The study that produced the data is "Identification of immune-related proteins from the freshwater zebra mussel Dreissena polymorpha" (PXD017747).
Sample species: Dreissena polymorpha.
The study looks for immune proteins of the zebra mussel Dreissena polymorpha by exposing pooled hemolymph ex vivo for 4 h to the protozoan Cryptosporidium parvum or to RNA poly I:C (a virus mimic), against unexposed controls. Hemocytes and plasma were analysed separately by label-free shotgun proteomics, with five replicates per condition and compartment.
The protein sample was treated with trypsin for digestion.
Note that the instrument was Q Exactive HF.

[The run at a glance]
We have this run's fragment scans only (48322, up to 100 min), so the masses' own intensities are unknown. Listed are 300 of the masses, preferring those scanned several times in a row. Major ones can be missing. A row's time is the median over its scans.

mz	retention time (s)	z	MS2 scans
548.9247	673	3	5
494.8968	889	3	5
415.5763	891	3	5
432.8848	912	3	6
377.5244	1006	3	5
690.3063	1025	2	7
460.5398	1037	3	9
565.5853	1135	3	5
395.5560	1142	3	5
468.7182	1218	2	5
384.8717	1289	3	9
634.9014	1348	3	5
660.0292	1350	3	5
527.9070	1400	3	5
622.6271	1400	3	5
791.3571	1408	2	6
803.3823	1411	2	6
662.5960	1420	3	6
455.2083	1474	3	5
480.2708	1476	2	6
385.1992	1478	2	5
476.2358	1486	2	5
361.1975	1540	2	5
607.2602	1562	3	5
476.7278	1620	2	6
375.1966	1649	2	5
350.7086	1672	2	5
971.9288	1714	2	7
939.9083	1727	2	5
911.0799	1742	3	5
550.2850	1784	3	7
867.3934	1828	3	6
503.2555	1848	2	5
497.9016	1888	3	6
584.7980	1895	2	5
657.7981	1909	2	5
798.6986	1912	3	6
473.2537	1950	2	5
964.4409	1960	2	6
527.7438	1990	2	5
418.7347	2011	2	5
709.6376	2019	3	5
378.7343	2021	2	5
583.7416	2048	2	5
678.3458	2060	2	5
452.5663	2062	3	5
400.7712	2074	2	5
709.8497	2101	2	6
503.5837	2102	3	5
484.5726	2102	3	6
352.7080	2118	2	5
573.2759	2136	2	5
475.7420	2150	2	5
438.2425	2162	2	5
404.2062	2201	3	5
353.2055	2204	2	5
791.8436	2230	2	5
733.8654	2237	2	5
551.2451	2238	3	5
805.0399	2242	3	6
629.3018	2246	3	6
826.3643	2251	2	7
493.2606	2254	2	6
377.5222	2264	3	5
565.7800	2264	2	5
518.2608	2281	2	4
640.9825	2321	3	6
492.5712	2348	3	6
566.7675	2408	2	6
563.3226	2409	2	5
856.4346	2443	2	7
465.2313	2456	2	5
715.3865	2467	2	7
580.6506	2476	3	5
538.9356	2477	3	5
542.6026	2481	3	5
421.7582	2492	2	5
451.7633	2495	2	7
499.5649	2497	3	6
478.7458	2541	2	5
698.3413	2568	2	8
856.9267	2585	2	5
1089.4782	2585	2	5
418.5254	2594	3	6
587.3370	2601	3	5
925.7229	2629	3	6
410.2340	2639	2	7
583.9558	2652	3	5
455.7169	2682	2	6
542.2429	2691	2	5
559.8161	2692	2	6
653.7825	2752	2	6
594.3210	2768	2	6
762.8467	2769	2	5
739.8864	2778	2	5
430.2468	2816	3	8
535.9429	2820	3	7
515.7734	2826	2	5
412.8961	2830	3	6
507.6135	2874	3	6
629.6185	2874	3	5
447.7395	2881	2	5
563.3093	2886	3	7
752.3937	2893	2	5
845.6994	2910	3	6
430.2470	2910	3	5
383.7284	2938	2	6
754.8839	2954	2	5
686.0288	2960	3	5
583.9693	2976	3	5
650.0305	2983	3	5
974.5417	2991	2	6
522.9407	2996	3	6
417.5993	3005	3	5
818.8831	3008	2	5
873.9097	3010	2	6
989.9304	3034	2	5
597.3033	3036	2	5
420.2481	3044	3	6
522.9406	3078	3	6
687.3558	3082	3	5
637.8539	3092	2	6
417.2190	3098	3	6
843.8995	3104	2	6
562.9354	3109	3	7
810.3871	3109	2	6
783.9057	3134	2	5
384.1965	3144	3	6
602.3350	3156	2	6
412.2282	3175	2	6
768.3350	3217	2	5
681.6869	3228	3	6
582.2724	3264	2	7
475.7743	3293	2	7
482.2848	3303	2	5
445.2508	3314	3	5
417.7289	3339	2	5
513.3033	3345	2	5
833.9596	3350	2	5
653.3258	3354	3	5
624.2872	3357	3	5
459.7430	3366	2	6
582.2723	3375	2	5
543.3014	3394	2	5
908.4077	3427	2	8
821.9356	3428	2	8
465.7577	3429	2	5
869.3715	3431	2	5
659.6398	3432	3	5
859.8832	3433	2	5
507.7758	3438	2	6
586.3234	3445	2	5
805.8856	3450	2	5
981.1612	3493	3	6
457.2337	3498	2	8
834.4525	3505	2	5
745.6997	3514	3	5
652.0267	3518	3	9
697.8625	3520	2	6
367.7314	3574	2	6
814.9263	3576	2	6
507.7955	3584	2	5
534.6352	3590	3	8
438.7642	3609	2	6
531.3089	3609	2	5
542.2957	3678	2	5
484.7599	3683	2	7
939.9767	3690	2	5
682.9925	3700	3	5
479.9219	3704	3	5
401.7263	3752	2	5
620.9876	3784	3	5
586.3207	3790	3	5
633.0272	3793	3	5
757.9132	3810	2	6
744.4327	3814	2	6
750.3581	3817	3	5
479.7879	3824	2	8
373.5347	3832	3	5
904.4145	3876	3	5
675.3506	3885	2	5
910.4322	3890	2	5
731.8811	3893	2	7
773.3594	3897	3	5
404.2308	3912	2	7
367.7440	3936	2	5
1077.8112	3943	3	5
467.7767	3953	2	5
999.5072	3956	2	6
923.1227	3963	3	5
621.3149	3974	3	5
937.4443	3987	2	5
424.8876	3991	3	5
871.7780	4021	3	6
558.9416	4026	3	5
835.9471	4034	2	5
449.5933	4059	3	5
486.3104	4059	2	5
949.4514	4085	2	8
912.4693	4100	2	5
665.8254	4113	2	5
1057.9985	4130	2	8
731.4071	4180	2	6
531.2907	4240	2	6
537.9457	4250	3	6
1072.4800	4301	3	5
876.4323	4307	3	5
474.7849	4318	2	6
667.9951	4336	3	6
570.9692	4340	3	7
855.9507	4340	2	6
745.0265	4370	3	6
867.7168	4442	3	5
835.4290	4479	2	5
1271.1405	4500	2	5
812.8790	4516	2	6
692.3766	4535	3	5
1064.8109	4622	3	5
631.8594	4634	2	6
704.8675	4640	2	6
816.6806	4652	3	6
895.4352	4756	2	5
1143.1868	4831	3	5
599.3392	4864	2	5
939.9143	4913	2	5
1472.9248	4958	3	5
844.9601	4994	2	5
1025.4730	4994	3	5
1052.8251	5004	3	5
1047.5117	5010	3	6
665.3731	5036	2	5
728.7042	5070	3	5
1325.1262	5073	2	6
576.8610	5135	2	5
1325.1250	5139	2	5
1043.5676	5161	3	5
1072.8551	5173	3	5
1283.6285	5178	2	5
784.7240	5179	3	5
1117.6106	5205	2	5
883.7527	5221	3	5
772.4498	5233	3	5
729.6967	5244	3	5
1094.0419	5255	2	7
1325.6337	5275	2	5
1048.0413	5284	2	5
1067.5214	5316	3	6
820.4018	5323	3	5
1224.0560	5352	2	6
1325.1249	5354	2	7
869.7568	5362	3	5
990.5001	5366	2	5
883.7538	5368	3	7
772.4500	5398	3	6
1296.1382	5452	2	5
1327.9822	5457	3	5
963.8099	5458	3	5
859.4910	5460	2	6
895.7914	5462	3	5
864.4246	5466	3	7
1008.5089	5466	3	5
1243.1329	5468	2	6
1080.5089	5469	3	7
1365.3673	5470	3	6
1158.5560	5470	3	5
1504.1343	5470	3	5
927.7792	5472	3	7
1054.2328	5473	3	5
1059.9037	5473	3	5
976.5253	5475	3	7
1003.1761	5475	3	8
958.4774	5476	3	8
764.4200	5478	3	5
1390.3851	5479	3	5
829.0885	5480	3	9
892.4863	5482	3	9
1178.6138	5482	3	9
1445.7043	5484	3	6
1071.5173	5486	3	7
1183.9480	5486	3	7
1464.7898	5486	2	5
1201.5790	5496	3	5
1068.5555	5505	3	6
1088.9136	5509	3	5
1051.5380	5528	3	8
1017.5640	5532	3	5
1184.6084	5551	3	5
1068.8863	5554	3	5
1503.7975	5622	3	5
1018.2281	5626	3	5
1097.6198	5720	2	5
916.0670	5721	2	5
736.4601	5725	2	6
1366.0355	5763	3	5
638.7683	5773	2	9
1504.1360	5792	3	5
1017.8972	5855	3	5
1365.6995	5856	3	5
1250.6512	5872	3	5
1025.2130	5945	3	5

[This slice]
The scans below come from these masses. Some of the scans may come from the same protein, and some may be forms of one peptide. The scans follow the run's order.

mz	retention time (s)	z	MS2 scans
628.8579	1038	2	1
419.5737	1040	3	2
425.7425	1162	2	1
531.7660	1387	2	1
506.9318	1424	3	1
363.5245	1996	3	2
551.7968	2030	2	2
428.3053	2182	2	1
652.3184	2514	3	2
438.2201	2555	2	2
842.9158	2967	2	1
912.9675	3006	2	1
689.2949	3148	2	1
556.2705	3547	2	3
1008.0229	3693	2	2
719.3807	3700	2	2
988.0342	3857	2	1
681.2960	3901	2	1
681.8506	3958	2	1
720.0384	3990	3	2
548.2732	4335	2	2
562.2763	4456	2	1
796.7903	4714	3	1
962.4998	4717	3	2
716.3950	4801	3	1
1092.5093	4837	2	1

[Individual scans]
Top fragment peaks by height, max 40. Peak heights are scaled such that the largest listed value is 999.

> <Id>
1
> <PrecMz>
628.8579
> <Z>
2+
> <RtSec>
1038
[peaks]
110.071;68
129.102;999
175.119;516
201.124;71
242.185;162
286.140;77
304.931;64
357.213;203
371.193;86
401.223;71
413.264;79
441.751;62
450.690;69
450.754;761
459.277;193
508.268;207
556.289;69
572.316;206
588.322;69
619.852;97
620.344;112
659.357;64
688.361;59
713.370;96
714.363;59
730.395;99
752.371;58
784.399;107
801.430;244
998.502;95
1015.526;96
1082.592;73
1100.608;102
Rank 1: LKDVAAAEAGRR, 99%
From: Fibrinogen C-terminal domain-containing protein (DPMN_177885, A0A9D4EDV8)
Labelled peaks:
175.119 → y1
459.277 → y4
588.322 → y5
659.357 → y6
730.395 → y7
801.430 → y8
401.223 → y8^2
450.754 → y9^2
1015.526 → y10
508.268 → y10^2
572.316 → y11^2
242.185 → b2
357.213 → b3
1082.592 → b11
713.370 → y7-NH3
784.399 → y8-NH3
441.751 → y9-H2O^2
998.502 → y10-NH3
619.852 → prec-H2O^2
620.344 → prec-NH3^2
286.140 → internal-DVA

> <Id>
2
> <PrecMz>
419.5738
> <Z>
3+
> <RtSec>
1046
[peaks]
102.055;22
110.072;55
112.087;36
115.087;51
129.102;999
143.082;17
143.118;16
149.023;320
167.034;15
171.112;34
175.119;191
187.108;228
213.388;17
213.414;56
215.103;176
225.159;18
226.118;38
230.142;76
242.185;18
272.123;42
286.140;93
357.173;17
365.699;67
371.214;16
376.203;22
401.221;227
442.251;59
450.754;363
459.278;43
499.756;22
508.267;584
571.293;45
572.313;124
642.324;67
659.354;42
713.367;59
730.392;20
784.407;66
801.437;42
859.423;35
Same neutral mass as scan 1, at another charge and at about the same time. Recurring here: that scan's y4, y6, y7, y8, y8^2, y9^2, y10^2 and y11^2.
Rank 1: LKDVAAAEAGRR, 99%
From: Fibrinogen C-terminal domain-containing protein (DPMN_177885, A0A9D4EDV8)
Labelled peaks:
175.119 → y1
459.278 → y4
230.142 → y4^2
659.354 → y6
730.392 → y7
365.699 → y7^2
801.437 → y8
401.221 → y8^2
450.754 → y9^2
508.267 → y10^2
572.313 → y11^2
242.185 → b2
371.214 → y3-NH3
442.251 → y4-NH3
571.293 → y5-NH3
642.324 → y6-NH3
713.367 → y7-NH3
784.407 → y8-NH3
499.756 → y10-NH3^2
225.159 → b2-NH3
115.087 → internal-AA-CO
143.082 → internal-AA
143.118 → internal-VA-CO
171.112 → internal-VA
187.108 → internal-DV-CO
215.103 → internal-DV
272.123 → internal-AAE
286.140 → internal-DVA
357.173 → internal-DVAA
102.055 → immonium E
112.087 → immonium R-NH3

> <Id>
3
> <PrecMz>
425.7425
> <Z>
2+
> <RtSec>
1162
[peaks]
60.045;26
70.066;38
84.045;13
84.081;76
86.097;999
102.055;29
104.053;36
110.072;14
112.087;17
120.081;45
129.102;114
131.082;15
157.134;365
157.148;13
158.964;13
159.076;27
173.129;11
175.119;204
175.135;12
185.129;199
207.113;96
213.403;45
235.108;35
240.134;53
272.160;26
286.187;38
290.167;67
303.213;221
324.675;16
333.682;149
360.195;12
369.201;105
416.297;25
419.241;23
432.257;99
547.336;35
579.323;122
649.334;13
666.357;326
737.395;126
Rank 1: LASFEKR, 99%
From: Fibrinogen C-terminal domain-containing protein (DPMN_177885, A0A9D4EDV8)
Labelled peaks:
175.119 → y1
303.213 → y2
432.257 → y3
579.323 → y4
290.167 → y4^2
666.357 → y5
333.682 → y5^2
737.395 → y6
369.201 → y6^2
185.129 → b2
272.160 → b3
286.187 → y2-NH3
649.334 → y5-NH3
324.675 → y5-H2O^2
360.195 → y6-H2O^2
157.134 → a2
131.082 → internal-AS-CO
159.076 → internal-AS
207.113 → internal-SF-CO
235.108 → internal-SF
60.045 → immonium S
84.045 → immonium E-H2O
84.081 → immonium K-NH3
86.097 → immonium L/I
102.055 → immonium E
112.087 → immonium R-NH3
120.081 → immonium F

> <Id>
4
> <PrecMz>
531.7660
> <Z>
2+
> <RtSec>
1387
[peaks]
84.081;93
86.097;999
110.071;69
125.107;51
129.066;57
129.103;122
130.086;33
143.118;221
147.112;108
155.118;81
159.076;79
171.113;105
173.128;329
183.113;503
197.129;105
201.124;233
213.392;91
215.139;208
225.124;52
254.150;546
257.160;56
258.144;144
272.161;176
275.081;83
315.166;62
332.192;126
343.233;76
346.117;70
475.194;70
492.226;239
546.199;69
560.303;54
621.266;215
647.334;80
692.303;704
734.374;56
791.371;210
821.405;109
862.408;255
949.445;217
Rank 1: LSAVAEC[+57.0215]NAK, 99%
From: Fibrinogen C-terminal domain-containing protein (DPMN_177885, A0A9D4EDV8)
Labelled peaks:
147.112 → y1
332.192 → y3
492.226 → y4
621.266 → y5
692.303 → y6
791.371 → y7
862.408 → y8
949.445 → y9
201.124 → b2
272.161 → b3
129.103 → y1-H2O
130.086 → y1-NH3
315.166 → y3-NH3
475.194 → y4-NH3
183.113 → b2-H2O
254.150 → b3-H2O
173.128 → a2
143.118 → internal-AV-CO
159.076 → internal-SA
171.113 → internal-AV
258.144 → internal-SAV
275.081 → internal-C[+57.0215]N
346.117 → internal-C[+57.0215]NA
84.081 → immonium K-NH3
86.097 → immonium L/I

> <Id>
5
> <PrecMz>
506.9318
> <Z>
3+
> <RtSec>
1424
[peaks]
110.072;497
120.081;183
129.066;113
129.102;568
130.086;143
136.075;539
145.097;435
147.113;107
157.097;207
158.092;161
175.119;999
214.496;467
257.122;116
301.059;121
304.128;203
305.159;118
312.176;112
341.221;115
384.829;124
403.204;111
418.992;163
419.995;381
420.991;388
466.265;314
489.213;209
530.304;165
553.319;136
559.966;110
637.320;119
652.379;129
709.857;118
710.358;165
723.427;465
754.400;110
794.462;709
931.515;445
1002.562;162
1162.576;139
Rank 1: VGAQC[+57.0215]AHAAVQLHR via the M+1 peak, 99%
From: peptidyl-tRNA hydrolase (DPMN_021126, A0A9D4SBK1)
Labelled peaks:
175.119 → y1
312.176 → y2
553.319 → y4
652.379 → y5
723.427 → y6
794.462 → y7
931.515 → y8
466.265 → y8^2
1002.562 → y9
1162.576 → y10
709.857 → y13^2
157.097 → b2
158.092 → y1-NH3
637.320 → y11-NH3^2
129.102 → a2
129.066 → internal-GA
257.122 → internal-GAQ
341.221 → internal-VQL
110.072 → immonium H
710.358 → y13^2 M+1

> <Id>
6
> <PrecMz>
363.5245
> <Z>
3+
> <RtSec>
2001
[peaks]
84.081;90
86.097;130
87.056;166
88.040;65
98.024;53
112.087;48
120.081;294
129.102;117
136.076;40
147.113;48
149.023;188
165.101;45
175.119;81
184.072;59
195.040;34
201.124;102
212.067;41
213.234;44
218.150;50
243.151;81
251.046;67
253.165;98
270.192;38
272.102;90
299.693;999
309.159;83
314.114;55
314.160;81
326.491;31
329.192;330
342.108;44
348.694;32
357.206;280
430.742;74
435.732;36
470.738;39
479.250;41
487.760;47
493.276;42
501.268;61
Rank 1: NNFDLRPGR, 99%
From: S-adenosylmethionine synthase (DPMN_024154, A0A9D4RC16)
Labelled peaks:
175.119 → y1
329.192 → y3
165.101 → y3^2
243.151 → y4^2
299.693 → y5^2
357.206 → y6^2
430.742 → y7^2
487.760 → y8^2
348.694 → y6-NH3^2
479.250 → y8-NH3^2
212.067 → b2-NH3
87.056 → a1
270.192 → internal-LR
86.097 → immonium L/I
88.040 → immonium D
112.087 → immonium R-NH3
120.081 → immonium F

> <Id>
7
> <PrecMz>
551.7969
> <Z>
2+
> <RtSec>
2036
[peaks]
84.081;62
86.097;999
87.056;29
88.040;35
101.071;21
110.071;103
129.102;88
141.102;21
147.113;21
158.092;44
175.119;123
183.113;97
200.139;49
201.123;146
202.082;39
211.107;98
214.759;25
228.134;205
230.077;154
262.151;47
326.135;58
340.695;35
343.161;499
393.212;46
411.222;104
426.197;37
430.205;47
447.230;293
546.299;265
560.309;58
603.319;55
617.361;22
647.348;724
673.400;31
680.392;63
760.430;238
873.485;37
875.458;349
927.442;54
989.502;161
Rank 1: INDITVGQSR, 75% / none of these, 25%
Labelled peaks:
175.119 → y1
262.151 → y2
447.230 → y4
546.299 → y5
647.348 → y6
760.430 → y7
875.458 → y8
989.502 → y9
228.134 → b2
343.161 → b3
158.092 → y1-NH3
430.205 → y4-NH3
211.107 → b2-NH3
326.135 → b3-NH3
200.139 → a2
183.113 → internal-TV-H2O
201.123 → internal-TV
202.082 → internal-ND-CO
230.077 → internal-ND
86.097 → immonium L/I
87.056 → immonium N
88.040 → immonium D
101.071 → immonium Q

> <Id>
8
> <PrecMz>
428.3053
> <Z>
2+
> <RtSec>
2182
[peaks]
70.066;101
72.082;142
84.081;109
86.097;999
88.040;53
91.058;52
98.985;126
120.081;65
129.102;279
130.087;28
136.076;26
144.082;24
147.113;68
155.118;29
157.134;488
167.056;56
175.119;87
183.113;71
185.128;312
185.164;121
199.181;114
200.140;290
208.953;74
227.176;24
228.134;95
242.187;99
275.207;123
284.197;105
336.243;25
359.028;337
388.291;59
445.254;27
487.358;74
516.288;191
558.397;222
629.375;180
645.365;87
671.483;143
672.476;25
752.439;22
Rank 1: ALIAVIKK, 99%
From: Fibrinogen C-terminal domain-containing protein (DPMN_177885, A0A9D4EDV8)
Labelled peaks:
147.113 → y1
275.207 → y2
388.291 → y3
487.358 → y4
558.397 → y5
671.483 → y6
336.243 → y6^2
185.128 → b2
129.102 → y1-H2O
130.087 → y1-NH3
157.134 → a2
199.181 → internal-LI-CO
227.176 → internal-LI
242.187 → internal-IK
284.197 → internal-IAV
72.082 → immonium V
84.081 → immonium K-NH3
86.097 → immonium L/I

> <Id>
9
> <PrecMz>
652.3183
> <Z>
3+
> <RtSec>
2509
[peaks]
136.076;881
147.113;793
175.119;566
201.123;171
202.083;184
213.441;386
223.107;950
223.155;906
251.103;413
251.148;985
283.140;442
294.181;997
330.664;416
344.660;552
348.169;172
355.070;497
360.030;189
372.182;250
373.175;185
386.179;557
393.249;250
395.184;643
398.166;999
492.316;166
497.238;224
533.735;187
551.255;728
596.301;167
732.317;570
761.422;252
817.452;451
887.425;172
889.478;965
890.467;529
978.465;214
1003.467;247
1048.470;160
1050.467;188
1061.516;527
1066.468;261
Rank 1: none found

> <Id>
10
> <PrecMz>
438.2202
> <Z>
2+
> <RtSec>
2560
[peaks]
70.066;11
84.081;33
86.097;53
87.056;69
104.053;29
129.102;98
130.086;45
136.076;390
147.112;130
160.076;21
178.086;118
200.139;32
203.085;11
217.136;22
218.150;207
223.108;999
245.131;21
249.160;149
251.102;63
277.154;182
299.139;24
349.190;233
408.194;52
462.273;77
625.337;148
Rank 1: SYYIMAK, 99%
From: NTR domain-containing protein (DPMN_187031, A0A9D4DN93)
Labelled peaks:
147.112 → y1
218.150 → y2
349.190 → y3
462.273 → y4
625.337 → y5
251.102 → b2
129.102 → y1-H2O
130.086 → y1-NH3
200.139 → y2-H2O
223.108 → a2
203.085 → internal-MA
217.136 → internal-IM-CO
245.131 → internal-IM
249.160 → internal-YI-CO
277.154 → internal-YI
408.194 → internal-YIM
84.081 → immonium K-NH3
86.097 → immonium L/I
104.053 → immonium M
136.076 → immonium Y

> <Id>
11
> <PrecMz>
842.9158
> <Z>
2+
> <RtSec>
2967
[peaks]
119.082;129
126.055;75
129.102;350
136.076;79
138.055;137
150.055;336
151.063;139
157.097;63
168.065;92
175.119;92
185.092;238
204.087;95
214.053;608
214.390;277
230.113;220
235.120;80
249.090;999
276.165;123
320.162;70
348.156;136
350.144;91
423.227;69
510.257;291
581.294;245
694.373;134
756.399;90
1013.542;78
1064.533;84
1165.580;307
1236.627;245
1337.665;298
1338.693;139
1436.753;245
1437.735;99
Rank 1: TM[+15.9949]VTATNQQLASFEK, 99%
From: Fibrinogen C-terminal domain-containing protein (DPMN_177885, A0A9D4EDV8)
Labelled peaks:
423.227 → y3
510.257 → y4
581.294 → y5
694.373 → y6
1064.533 → y9
1165.580 → y10
1236.627 → y11
1337.665 → y12
1436.753 → y13
249.090 → b2
348.156 → b3
129.102 → y1-H2O
185.092 → b2-CH4SO
320.162 → a3

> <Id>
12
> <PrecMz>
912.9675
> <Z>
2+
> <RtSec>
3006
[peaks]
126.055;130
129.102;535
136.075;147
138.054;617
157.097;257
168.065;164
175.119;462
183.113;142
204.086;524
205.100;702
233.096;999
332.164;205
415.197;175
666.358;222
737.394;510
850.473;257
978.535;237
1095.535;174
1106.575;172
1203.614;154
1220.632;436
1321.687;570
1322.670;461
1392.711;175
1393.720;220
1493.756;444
Compared with scan 3, this peptide measures about 974.45 Da heavier. Recurring here: scan 3's y1, y5 and y6.
Rank 1: TMVTATNQQLASFEKR, 99%
From: Fibrinogen C-terminal domain-containing protein (DPMN_177885, A0A9D4EDV8)
Labelled peaks:
175.119 → y1
666.358 → y5
737.394 → y6
850.473 → y7
978.535 → y8
1220.632 → y10
1321.687 → y11
1392.711 → y12
1493.756 → y13
233.096 → b2
332.164 → b3
1203.614 → y10-NH3
415.197 → b4-H2O
205.100 → a2
1393.720 → y12 M+1

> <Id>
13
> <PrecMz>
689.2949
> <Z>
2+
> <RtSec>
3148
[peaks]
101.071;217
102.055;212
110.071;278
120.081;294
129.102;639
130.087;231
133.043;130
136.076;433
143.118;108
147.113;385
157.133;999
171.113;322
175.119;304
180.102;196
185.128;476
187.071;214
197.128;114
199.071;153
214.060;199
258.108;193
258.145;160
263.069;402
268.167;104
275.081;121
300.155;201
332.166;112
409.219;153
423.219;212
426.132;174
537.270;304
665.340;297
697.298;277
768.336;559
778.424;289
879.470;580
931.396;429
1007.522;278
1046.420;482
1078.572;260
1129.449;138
Rank 1: ALM[+15.9949]DYAC[+57.0215]NFEK, 99%
From: NTR domain-containing protein (DPMN_187031, A0A9D4DN93)
Labelled peaks:
147.113 → y1
423.219 → y3
537.270 → y4
697.298 → y5
768.336 → y6
931.396 → y7
1046.420 → y8
185.128 → b2
332.166 → b3
129.102 → y1-H2O
130.087 → y1-NH3
258.145 → y2-H2O
268.167 → b3-CH4SO
157.133 → a2
263.069 → internal-M[+15.9949]D
275.081 → internal-C[+57.0215]N
426.132 → internal-M[+15.9949]DY
102.055 → immonium E
120.081 → immonium F
133.043 → immonium C(cam)
136.076 → immonium Y
Another precursor seems to contribute: LGEAQTLQQFSR (2+), giving b2 171.113, y1 175.119, b3 300.155, y3 409.219, y5 665.340, y6 778.424, y7 879.470, y8 1007.522

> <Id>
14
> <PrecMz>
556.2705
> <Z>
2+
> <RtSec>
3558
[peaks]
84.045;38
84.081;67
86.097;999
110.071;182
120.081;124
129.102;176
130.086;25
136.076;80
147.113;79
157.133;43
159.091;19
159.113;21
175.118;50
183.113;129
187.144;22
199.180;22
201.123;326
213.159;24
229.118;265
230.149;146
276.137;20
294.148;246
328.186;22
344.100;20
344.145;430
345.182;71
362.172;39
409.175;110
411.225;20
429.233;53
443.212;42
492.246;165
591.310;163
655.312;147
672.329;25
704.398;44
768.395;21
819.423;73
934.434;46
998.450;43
Rank 1: LDDIVFDM[+15.9949]K, 99%
From: Fibrinogen C-terminal domain-containing protein (DPMN_177885, A0A9D4EDV8)
Labelled peaks:
147.113 → y1
294.148 → y2
409.175 → y3
655.312 → y5
768.395 → y6
998.450 → y8
229.118 → b2
344.145 → b3
129.102 → y1-H2O
130.086 → y1-NH3
230.149 → y2-CH4SO
276.137 → y2-H2O
492.246 → y4-CH4SO
591.310 → y5-CH4SO
704.398 → y6-CH4SO
819.423 → y7-CH4SO
201.123 → a2
213.159 → internal-IV
328.186 → internal-DIV
362.172 → internal-VFD
443.212 → internal-DDIV
84.081 → immonium K-NH3
86.097 → immonium L/I
120.081 → immonium F

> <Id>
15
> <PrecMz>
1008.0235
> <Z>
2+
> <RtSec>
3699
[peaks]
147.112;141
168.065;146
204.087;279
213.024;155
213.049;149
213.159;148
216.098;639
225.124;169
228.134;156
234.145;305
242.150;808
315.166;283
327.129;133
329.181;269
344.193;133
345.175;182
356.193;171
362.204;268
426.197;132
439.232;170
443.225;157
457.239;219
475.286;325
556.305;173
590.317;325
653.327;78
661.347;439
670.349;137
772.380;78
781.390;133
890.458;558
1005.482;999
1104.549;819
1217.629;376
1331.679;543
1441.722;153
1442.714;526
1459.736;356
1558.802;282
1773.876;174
Rank 1: LQSQVQTLVDTQ[-17.0265]ESLQSK, 65% / none of these, 35%
From: a variant or close relative of Fibrinogen C-terminal domain-containing protein (DPMN_177885, A0A9D4EDV8), if the peptide is right
Labelled peaks:
147.112 → y1
234.145 → y2
362.204 → y3
475.286 → y4
1331.679 → y12
1459.736 → y13
1558.802 → y14
1773.876 → y16
242.150 → b2
329.181 → b3
457.239 → b4
556.305 → b5
344.193 → y3-H2O
345.175 → y3-NH3
1441.722 → y13-H2O
1442.714 → y13-NH3
225.124 → b2-NH3
439.232 → b4-H2O
213.159 → internal-LV
216.098 → internal-QS
228.134 → internal-QV
315.166 → internal-SQV
356.193 → internal-QVQ
443.225 → internal-QSQV

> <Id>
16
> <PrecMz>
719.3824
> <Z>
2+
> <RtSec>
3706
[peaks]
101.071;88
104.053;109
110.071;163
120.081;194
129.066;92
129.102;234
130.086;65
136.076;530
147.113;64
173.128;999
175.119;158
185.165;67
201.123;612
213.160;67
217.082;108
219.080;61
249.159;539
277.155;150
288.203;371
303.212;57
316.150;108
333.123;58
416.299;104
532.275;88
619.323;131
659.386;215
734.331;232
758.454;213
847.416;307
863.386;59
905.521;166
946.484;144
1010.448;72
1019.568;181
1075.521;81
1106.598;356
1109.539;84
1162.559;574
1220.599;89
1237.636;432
Rank 1: TVMSNFVNELRK, 99%
From: NTR domain-containing protein (DPMN_187031, A0A9D4DN93)
Labelled peaks:
147.113 → y1
303.212 → y2
416.299 → y3
659.386 → y5
758.454 → y6
905.521 → y7
1019.568 → y8
1106.598 → y9
1237.636 → y10
619.323 → y10^2
201.123 → b2
129.102 → y1-H2O
130.086 → y1-NH3
1220.599 → y10-NH3
173.128 → a2
219.080 → internal-MS
333.123 → internal-MSN
104.053 → immonium M
120.081 → immonium F

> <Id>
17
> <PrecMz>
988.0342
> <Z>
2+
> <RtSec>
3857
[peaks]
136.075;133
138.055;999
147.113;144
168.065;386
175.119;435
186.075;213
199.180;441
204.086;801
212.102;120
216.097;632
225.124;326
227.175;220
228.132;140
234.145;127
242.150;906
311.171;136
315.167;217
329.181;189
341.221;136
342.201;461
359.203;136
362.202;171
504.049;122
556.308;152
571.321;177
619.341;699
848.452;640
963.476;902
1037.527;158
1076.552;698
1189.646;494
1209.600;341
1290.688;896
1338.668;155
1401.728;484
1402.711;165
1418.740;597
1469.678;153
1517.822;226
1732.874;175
Rank 1: LQSQVQTLIDTQGSLQSK via the M+1 peak, 99%
From: Fibrinogen C-terminal domain-containing protein (DPMN_177885, A0A9D4EDV8)
Labelled peaks:
147.113 → y1
234.145 → y2
362.202 → y3
619.341 → y6
848.452 → y8
963.476 → y9
1076.552 → y10
1189.646 → y11
1290.688 → y12
1418.740 → y13
1517.822 → y14
242.150 → b2
329.181 → b3
556.308 → b5
1401.728 → y13-NH3
225.124 → b2-NH3
311.171 → b3-H2O
199.180 → internal-LI-CO
216.097 → internal-QS
227.175 → internal-LI
228.132 → internal-QV
315.167 → internal-SQV
342.201 → internal-LID

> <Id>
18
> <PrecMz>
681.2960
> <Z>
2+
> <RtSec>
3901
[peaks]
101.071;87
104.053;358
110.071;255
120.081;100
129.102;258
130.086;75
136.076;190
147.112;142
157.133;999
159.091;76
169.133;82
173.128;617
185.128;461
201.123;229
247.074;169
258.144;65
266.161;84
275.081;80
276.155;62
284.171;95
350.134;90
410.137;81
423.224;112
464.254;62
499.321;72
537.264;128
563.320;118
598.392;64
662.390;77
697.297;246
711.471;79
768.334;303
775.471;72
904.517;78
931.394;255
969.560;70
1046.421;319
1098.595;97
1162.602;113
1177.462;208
Against scan 13, the neutral mass is about 16.00 Da lighter. The peaks in common include scan 13's b2, y1, y3, y4, y5, y6, y7 and y8.
Rank 1: ALMDYAC[+57.0215]NFEK, 99%
From: NTR domain-containing protein (DPMN_187031, A0A9D4DN93)
Labelled peaks:
147.112 → y1
276.155 → y2
423.224 → y3
537.264 → y4
697.297 → y5
768.334 → y6
931.394 → y7
1046.421 → y8
1177.462 → y9
185.128 → b2
129.102 → y1-H2O
130.086 → y1-NH3
258.144 → y2-H2O
157.133 → a2
247.074 → internal-MD
275.081 → internal-C[+57.0215]N
350.134 → internal-DYA
410.137 → internal-MDY
104.053 → immonium M
120.081 → immonium F
136.076 → immonium Y

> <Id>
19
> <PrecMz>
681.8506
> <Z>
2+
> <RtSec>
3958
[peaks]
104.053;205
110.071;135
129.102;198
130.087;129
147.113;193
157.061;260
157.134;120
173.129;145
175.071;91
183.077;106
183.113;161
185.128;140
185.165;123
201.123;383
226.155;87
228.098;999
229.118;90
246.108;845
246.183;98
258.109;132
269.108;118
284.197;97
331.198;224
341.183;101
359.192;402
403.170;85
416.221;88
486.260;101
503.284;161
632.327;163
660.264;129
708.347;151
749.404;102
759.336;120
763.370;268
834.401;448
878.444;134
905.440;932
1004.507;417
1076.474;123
Rank 1: SSALVAAMEQEVK, 99%
From: a variant or close relative of Fibrinogen C-terminal domain-containing protein (DPMN_177885, A0A9D4EDV8)
Labelled peaks:
147.113 → y1
246.183 → y2
503.284 → y4
632.327 → y5
763.370 → y6
834.401 → y7
905.440 → y8
1004.507 → y9
175.071 → b2
246.108 → b3
359.192 → b4
129.102 → y1-H2O
130.087 → y1-NH3
486.260 → y4-NH3
157.061 → b2-H2O
228.098 → b3-H2O
341.183 → b4-H2O
331.198 → a4
157.134 → internal-AL-CO
185.128 → internal-AL
201.123 → internal-EV-CO
229.118 → internal-EV
258.109 → internal-EQ
284.197 → internal-ALV
104.053 → immonium M

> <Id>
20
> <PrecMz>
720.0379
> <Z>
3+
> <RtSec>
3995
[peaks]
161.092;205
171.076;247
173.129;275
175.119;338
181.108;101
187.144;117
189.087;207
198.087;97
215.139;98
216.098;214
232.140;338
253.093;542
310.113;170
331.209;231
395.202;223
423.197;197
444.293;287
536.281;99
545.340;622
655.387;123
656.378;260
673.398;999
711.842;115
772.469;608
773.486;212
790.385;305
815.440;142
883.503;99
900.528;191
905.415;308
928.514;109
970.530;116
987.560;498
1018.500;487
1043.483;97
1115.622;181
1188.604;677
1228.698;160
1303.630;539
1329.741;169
Rank 1: unknown

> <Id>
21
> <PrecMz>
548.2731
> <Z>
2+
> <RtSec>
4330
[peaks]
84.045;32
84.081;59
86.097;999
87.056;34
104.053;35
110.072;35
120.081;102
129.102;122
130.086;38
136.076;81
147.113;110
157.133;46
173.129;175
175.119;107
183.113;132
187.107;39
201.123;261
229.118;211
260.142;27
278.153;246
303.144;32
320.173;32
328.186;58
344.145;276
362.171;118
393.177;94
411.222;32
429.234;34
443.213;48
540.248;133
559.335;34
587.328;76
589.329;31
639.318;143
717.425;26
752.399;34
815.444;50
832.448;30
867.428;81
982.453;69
Relative to scan 14, the neutral mass is about 15.99 Da lighter. Recurring here: that scan's b2, b3 and y1. Shifted by that mass: that scan's y2 to 278.153, y3 to 393.177, y5 to 639.318, y6 to 752.399, y8 to 982.453.
Rank 1: LDDIVFDMK, 99%
From: Fibrinogen C-terminal domain-containing protein (DPMN_177885, A0A9D4EDV8)
Labelled peaks:
147.113 → y1
278.153 → y2
393.177 → y3
540.248 → y4
639.318 → y5
752.399 → y6
867.428 → y7
982.453 → y8
229.118 → b2
344.145 → b3
129.102 → y1-H2O
130.086 → y1-NH3
260.142 → y2-H2O
201.123 → a2
328.186 → internal-DIV
362.171 → internal-VFD
443.213 → internal-DDIV
84.081 → immonium K-NH3
86.097 → immonium L/I
104.053 → immonium M
120.081 → immonium F

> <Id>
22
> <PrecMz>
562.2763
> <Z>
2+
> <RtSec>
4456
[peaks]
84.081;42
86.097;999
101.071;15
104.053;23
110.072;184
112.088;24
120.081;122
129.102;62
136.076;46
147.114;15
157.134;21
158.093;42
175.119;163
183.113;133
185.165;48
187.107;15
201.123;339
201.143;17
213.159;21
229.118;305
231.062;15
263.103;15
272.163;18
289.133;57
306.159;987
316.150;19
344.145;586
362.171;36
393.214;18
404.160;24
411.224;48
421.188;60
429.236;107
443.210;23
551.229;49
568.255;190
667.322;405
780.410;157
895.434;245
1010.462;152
Rank 1: LDDIVFDMR, 99%
From: a variant or close relative of Fibrinogen C-terminal domain-containing protein (DPMN_177885, A0A9D4EDV8)
Labelled peaks:
175.119 → y1
306.159 → y2
421.188 → y3
568.255 → y4
667.322 → y5
780.410 → y6
895.434 → y7
1010.462 → y8
229.118 → b2
344.145 → b3
158.093 → y1-NH3
289.133 → y2-NH3
404.160 → y3-NH3
551.229 → y4-NH3
201.123 → a2
316.150 → a3
185.165 → internal-IV-CO
213.159 → internal-IV
231.062 → internal-DD
263.103 → internal-FD
362.171 → internal-VFD
86.097 → immonium L/I
104.053 → immonium M
112.088 → immonium R-NH3
120.081 → immonium F

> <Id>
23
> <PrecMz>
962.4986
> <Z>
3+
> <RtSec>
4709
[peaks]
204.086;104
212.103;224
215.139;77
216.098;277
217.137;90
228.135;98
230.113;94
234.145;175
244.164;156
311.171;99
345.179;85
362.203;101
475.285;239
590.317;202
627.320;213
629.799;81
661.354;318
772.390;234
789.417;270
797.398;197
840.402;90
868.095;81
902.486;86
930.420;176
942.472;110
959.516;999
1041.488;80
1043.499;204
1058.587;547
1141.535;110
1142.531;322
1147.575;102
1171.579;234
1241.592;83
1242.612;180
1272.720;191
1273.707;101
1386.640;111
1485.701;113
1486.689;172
Rank 1: STQNNFHTLQSQVQTLVGIQADLQSK, 99%
From: Fibrinogen C-terminal domain-containing protein (DPMN_177885, A0A9D4EDV8)
Labelled peaks:
234.145 → y2
362.203 → y3
475.285 → y4
590.317 → y5
661.354 → y6
789.417 → y7
902.486 → y8
959.516 → y9
1058.587 → y10
1272.720 → y12
930.420 → b8
1043.499 → b9
629.799 → b11^2
1386.640 → b12
1485.701 → b13
345.179 → y3-NH3
772.390 → y7-NH3
212.103 → internal-TQ-H2O
215.139 → internal-TL
216.098 → internal-QS
228.135 → internal-QV
230.113 → internal-TQ

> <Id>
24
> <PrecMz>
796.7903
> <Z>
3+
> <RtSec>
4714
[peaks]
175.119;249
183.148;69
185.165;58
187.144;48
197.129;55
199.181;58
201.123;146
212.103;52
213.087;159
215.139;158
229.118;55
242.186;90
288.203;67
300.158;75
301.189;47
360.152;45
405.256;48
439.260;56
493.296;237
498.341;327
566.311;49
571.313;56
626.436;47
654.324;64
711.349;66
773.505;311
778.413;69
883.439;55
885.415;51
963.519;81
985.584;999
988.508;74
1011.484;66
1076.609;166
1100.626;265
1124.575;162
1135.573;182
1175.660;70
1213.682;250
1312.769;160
Rank 1: LKYDLTGTALVIDPDFKPILR, 99%
From: NTR domain-containing protein (DPMN_187031, A0A9D4DN93)
Labelled peaks:
175.119 → y1
288.203 → y2
498.341 → y4
626.436 → y5
773.505 → y6
985.584 → y8
493.296 → y8^2
1100.626 → y9
1213.682 → y10
1312.769 → y11
242.186 → b2
405.256 → b3
963.519 → b9
1076.609 → b10
1175.660 → b11
187.144 → internal-LT-CO
197.129 → internal-LT-H2O
201.123 → internal-DL-CO
213.087 → internal-DP
215.139 → internal-LT
229.118 → internal-DL

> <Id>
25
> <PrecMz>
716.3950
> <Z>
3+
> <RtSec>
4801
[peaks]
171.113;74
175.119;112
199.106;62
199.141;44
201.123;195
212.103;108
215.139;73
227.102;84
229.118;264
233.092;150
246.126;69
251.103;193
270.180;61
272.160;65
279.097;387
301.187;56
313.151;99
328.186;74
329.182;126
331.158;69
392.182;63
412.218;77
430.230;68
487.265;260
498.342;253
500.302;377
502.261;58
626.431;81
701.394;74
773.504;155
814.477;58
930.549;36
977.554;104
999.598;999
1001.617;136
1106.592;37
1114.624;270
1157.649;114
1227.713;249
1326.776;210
Against scan 24, the neutral mass is about 241.19 Da lighter. The peaks in common include scan 24's y1, y4, y5 and y6.
Rank 1: YDLTGTALVIDPDFKPILR, 85% / none of these, 15%
From: NTR domain-containing protein (DPMN_187031, A0A9D4DN93)
Labelled peaks:
175.119 → y1
498.342 → y4
626.431 → y5
773.504 → y6
279.097 → b2
392.182 → b3
251.103 → a2
272.160 → internal-LTG
328.186 → internal-VID
331.158 → internal-TGTA

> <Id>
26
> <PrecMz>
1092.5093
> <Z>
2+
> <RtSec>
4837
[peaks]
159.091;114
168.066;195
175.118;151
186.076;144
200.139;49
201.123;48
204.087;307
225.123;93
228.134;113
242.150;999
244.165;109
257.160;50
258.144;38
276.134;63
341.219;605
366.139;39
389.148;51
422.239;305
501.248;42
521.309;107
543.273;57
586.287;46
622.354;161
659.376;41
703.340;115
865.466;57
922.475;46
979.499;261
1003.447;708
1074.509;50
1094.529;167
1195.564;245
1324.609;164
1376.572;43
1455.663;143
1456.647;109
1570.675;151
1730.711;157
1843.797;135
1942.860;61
Rank 1: IQVLC[+57.0215]DMETDGGGWTVFQK, 99%
From: a variant or close relative of Fibrinogen C-terminal domain-containing protein (DPMN_177885, A0A9D4EDV8)
Labelled peaks:
422.239 → y3
521.309 → y4
622.354 → y5
865.466 → y7
922.475 → y8
979.499 → y9
1094.529 → y10
1195.564 → y11
1324.609 → y12
1455.663 → y13
1570.675 → y14
1730.711 → y15
1843.797 → y16
1942.860 → y17
242.150 → b2
341.219 → b3
1376.572 → b13
257.160 → y2-H2O
258.144 → y2-NH3
225.123 → b2-NH3
200.139 → internal-QV-CO
201.123 → internal-TV
228.134 → internal-QV
276.134 → internal-FQ
389.148 → internal-LC[+57.0215]D
501.248 → internal-QVLC[+57.0215]
159.091 → immonium W

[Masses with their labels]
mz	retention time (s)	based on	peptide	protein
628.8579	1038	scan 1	LKDVAAAEAGRR	Fibrinogen C-terminal domain-containing protein (A0A9D4EDV8)
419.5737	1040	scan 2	LKDVAAAEAGRR	Fibrinogen C-terminal domain-containing protein (A0A9D4EDV8)
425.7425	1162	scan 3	LASFEKR	Fibrinogen C-terminal domain-containing protein (A0A9D4EDV8)
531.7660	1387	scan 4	LSAVAEC[+57.0215]NAK	Fibrinogen C-terminal domain-containing protein (A0A9D4EDV8)
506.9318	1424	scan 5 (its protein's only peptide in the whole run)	VGAQC[+57.0215]AHAAVQLHR via the M+1 peak	peptidyl-tRNA hydrolase (A0A9D4SBK1) (rests on one peptide)
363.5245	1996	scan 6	NNFDLRPGR	S-adenosylmethionine synthase (A0A9D4RC16)
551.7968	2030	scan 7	INDITVGQSR (uncertain)	-
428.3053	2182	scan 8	ALIAVIKK	Fibrinogen C-terminal domain-containing protein (A0A9D4EDV8)
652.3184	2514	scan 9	unknown	-
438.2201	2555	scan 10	SYYIMAK	NTR domain-containing protein (A0A9D4DN93)
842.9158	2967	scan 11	TM[+15.9949]VTATNQQLASFEK	Fibrinogen C-terminal domain-containing protein (A0A9D4EDV8)
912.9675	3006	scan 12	TMVTATNQQLASFEKR	Fibrinogen C-terminal domain-containing protein (A0A9D4EDV8)
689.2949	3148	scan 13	ALM[+15.9949]DYAC[+57.0215]NFEK	NTR domain-containing protein (A0A9D4DN93)
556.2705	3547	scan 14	LDDIVFDM[+15.9949]K	Fibrinogen C-terminal domain-containing protein (A0A9D4EDV8)
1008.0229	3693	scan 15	LQSQVQTLVDTQ[-17.0265]ESLQSK (uncertain)	a variant or close relative of Fibrinogen C-terminal domain-containing protein (A0A9D4EDV8), if the peptide is right
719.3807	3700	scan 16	TVMSNFVNELRK	NTR domain-containing protein (A0A9D4DN93)
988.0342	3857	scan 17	LQSQVQTLIDTQGSLQSK via the M+1 peak	Fibrinogen C-terminal domain-containing protein (A0A9D4EDV8)
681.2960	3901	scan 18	ALMDYAC[+57.0215]NFEK	NTR domain-containing protein (A0A9D4DN93)
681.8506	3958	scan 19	SSALVAAMEQEVK	a variant or close relative of Fibrinogen C-terminal domain-containing protein (A0A9D4EDV8)
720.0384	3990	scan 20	unknown	-
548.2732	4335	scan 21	LDDIVFDMK	Fibrinogen C-terminal domain-containing protein (A0A9D4EDV8)
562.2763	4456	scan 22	LDDIVFDMR	a variant or close relative of Fibrinogen C-terminal domain-containing protein (A0A9D4EDV8)
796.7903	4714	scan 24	LKYDLTGTALVIDPDFKPILR	NTR domain-containing protein (A0A9D4DN93)
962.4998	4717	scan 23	STQNNFHTLQSQVQTLVGIQADLQSK	Fibrinogen C-terminal domain-containing protein (A0A9D4EDV8)
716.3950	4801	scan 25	YDLTGTALVIDPDFKPILR	NTR domain-containing protein (A0A9D4DN93)
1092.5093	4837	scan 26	IQVLC[+57.0215]DMETDGGGWTVFQK	a variant or close relative of Fibrinogen C-terminal domain-containing protein (A0A9D4EDV8)

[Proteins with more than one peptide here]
- Scans 1, 2, 3, 4, 8, 11, 12, 14, 17, 19, 21, 22, 23 and 26: 12 peptides of Fibrinogen C-terminal domain-containing protein (DPMN_177885, A0A9D4EDV8) or of its close relatives. Scan 15 may belong here too.
- Scans 10, 13, 16, 18, 24 and 25: 5 peptides of NTR domain-containing protein (DPMN_187031, A0A9D4DN93). These scans cover residues 1404-1414, 1476-1482 and 1496-1528 of its 1534 residues.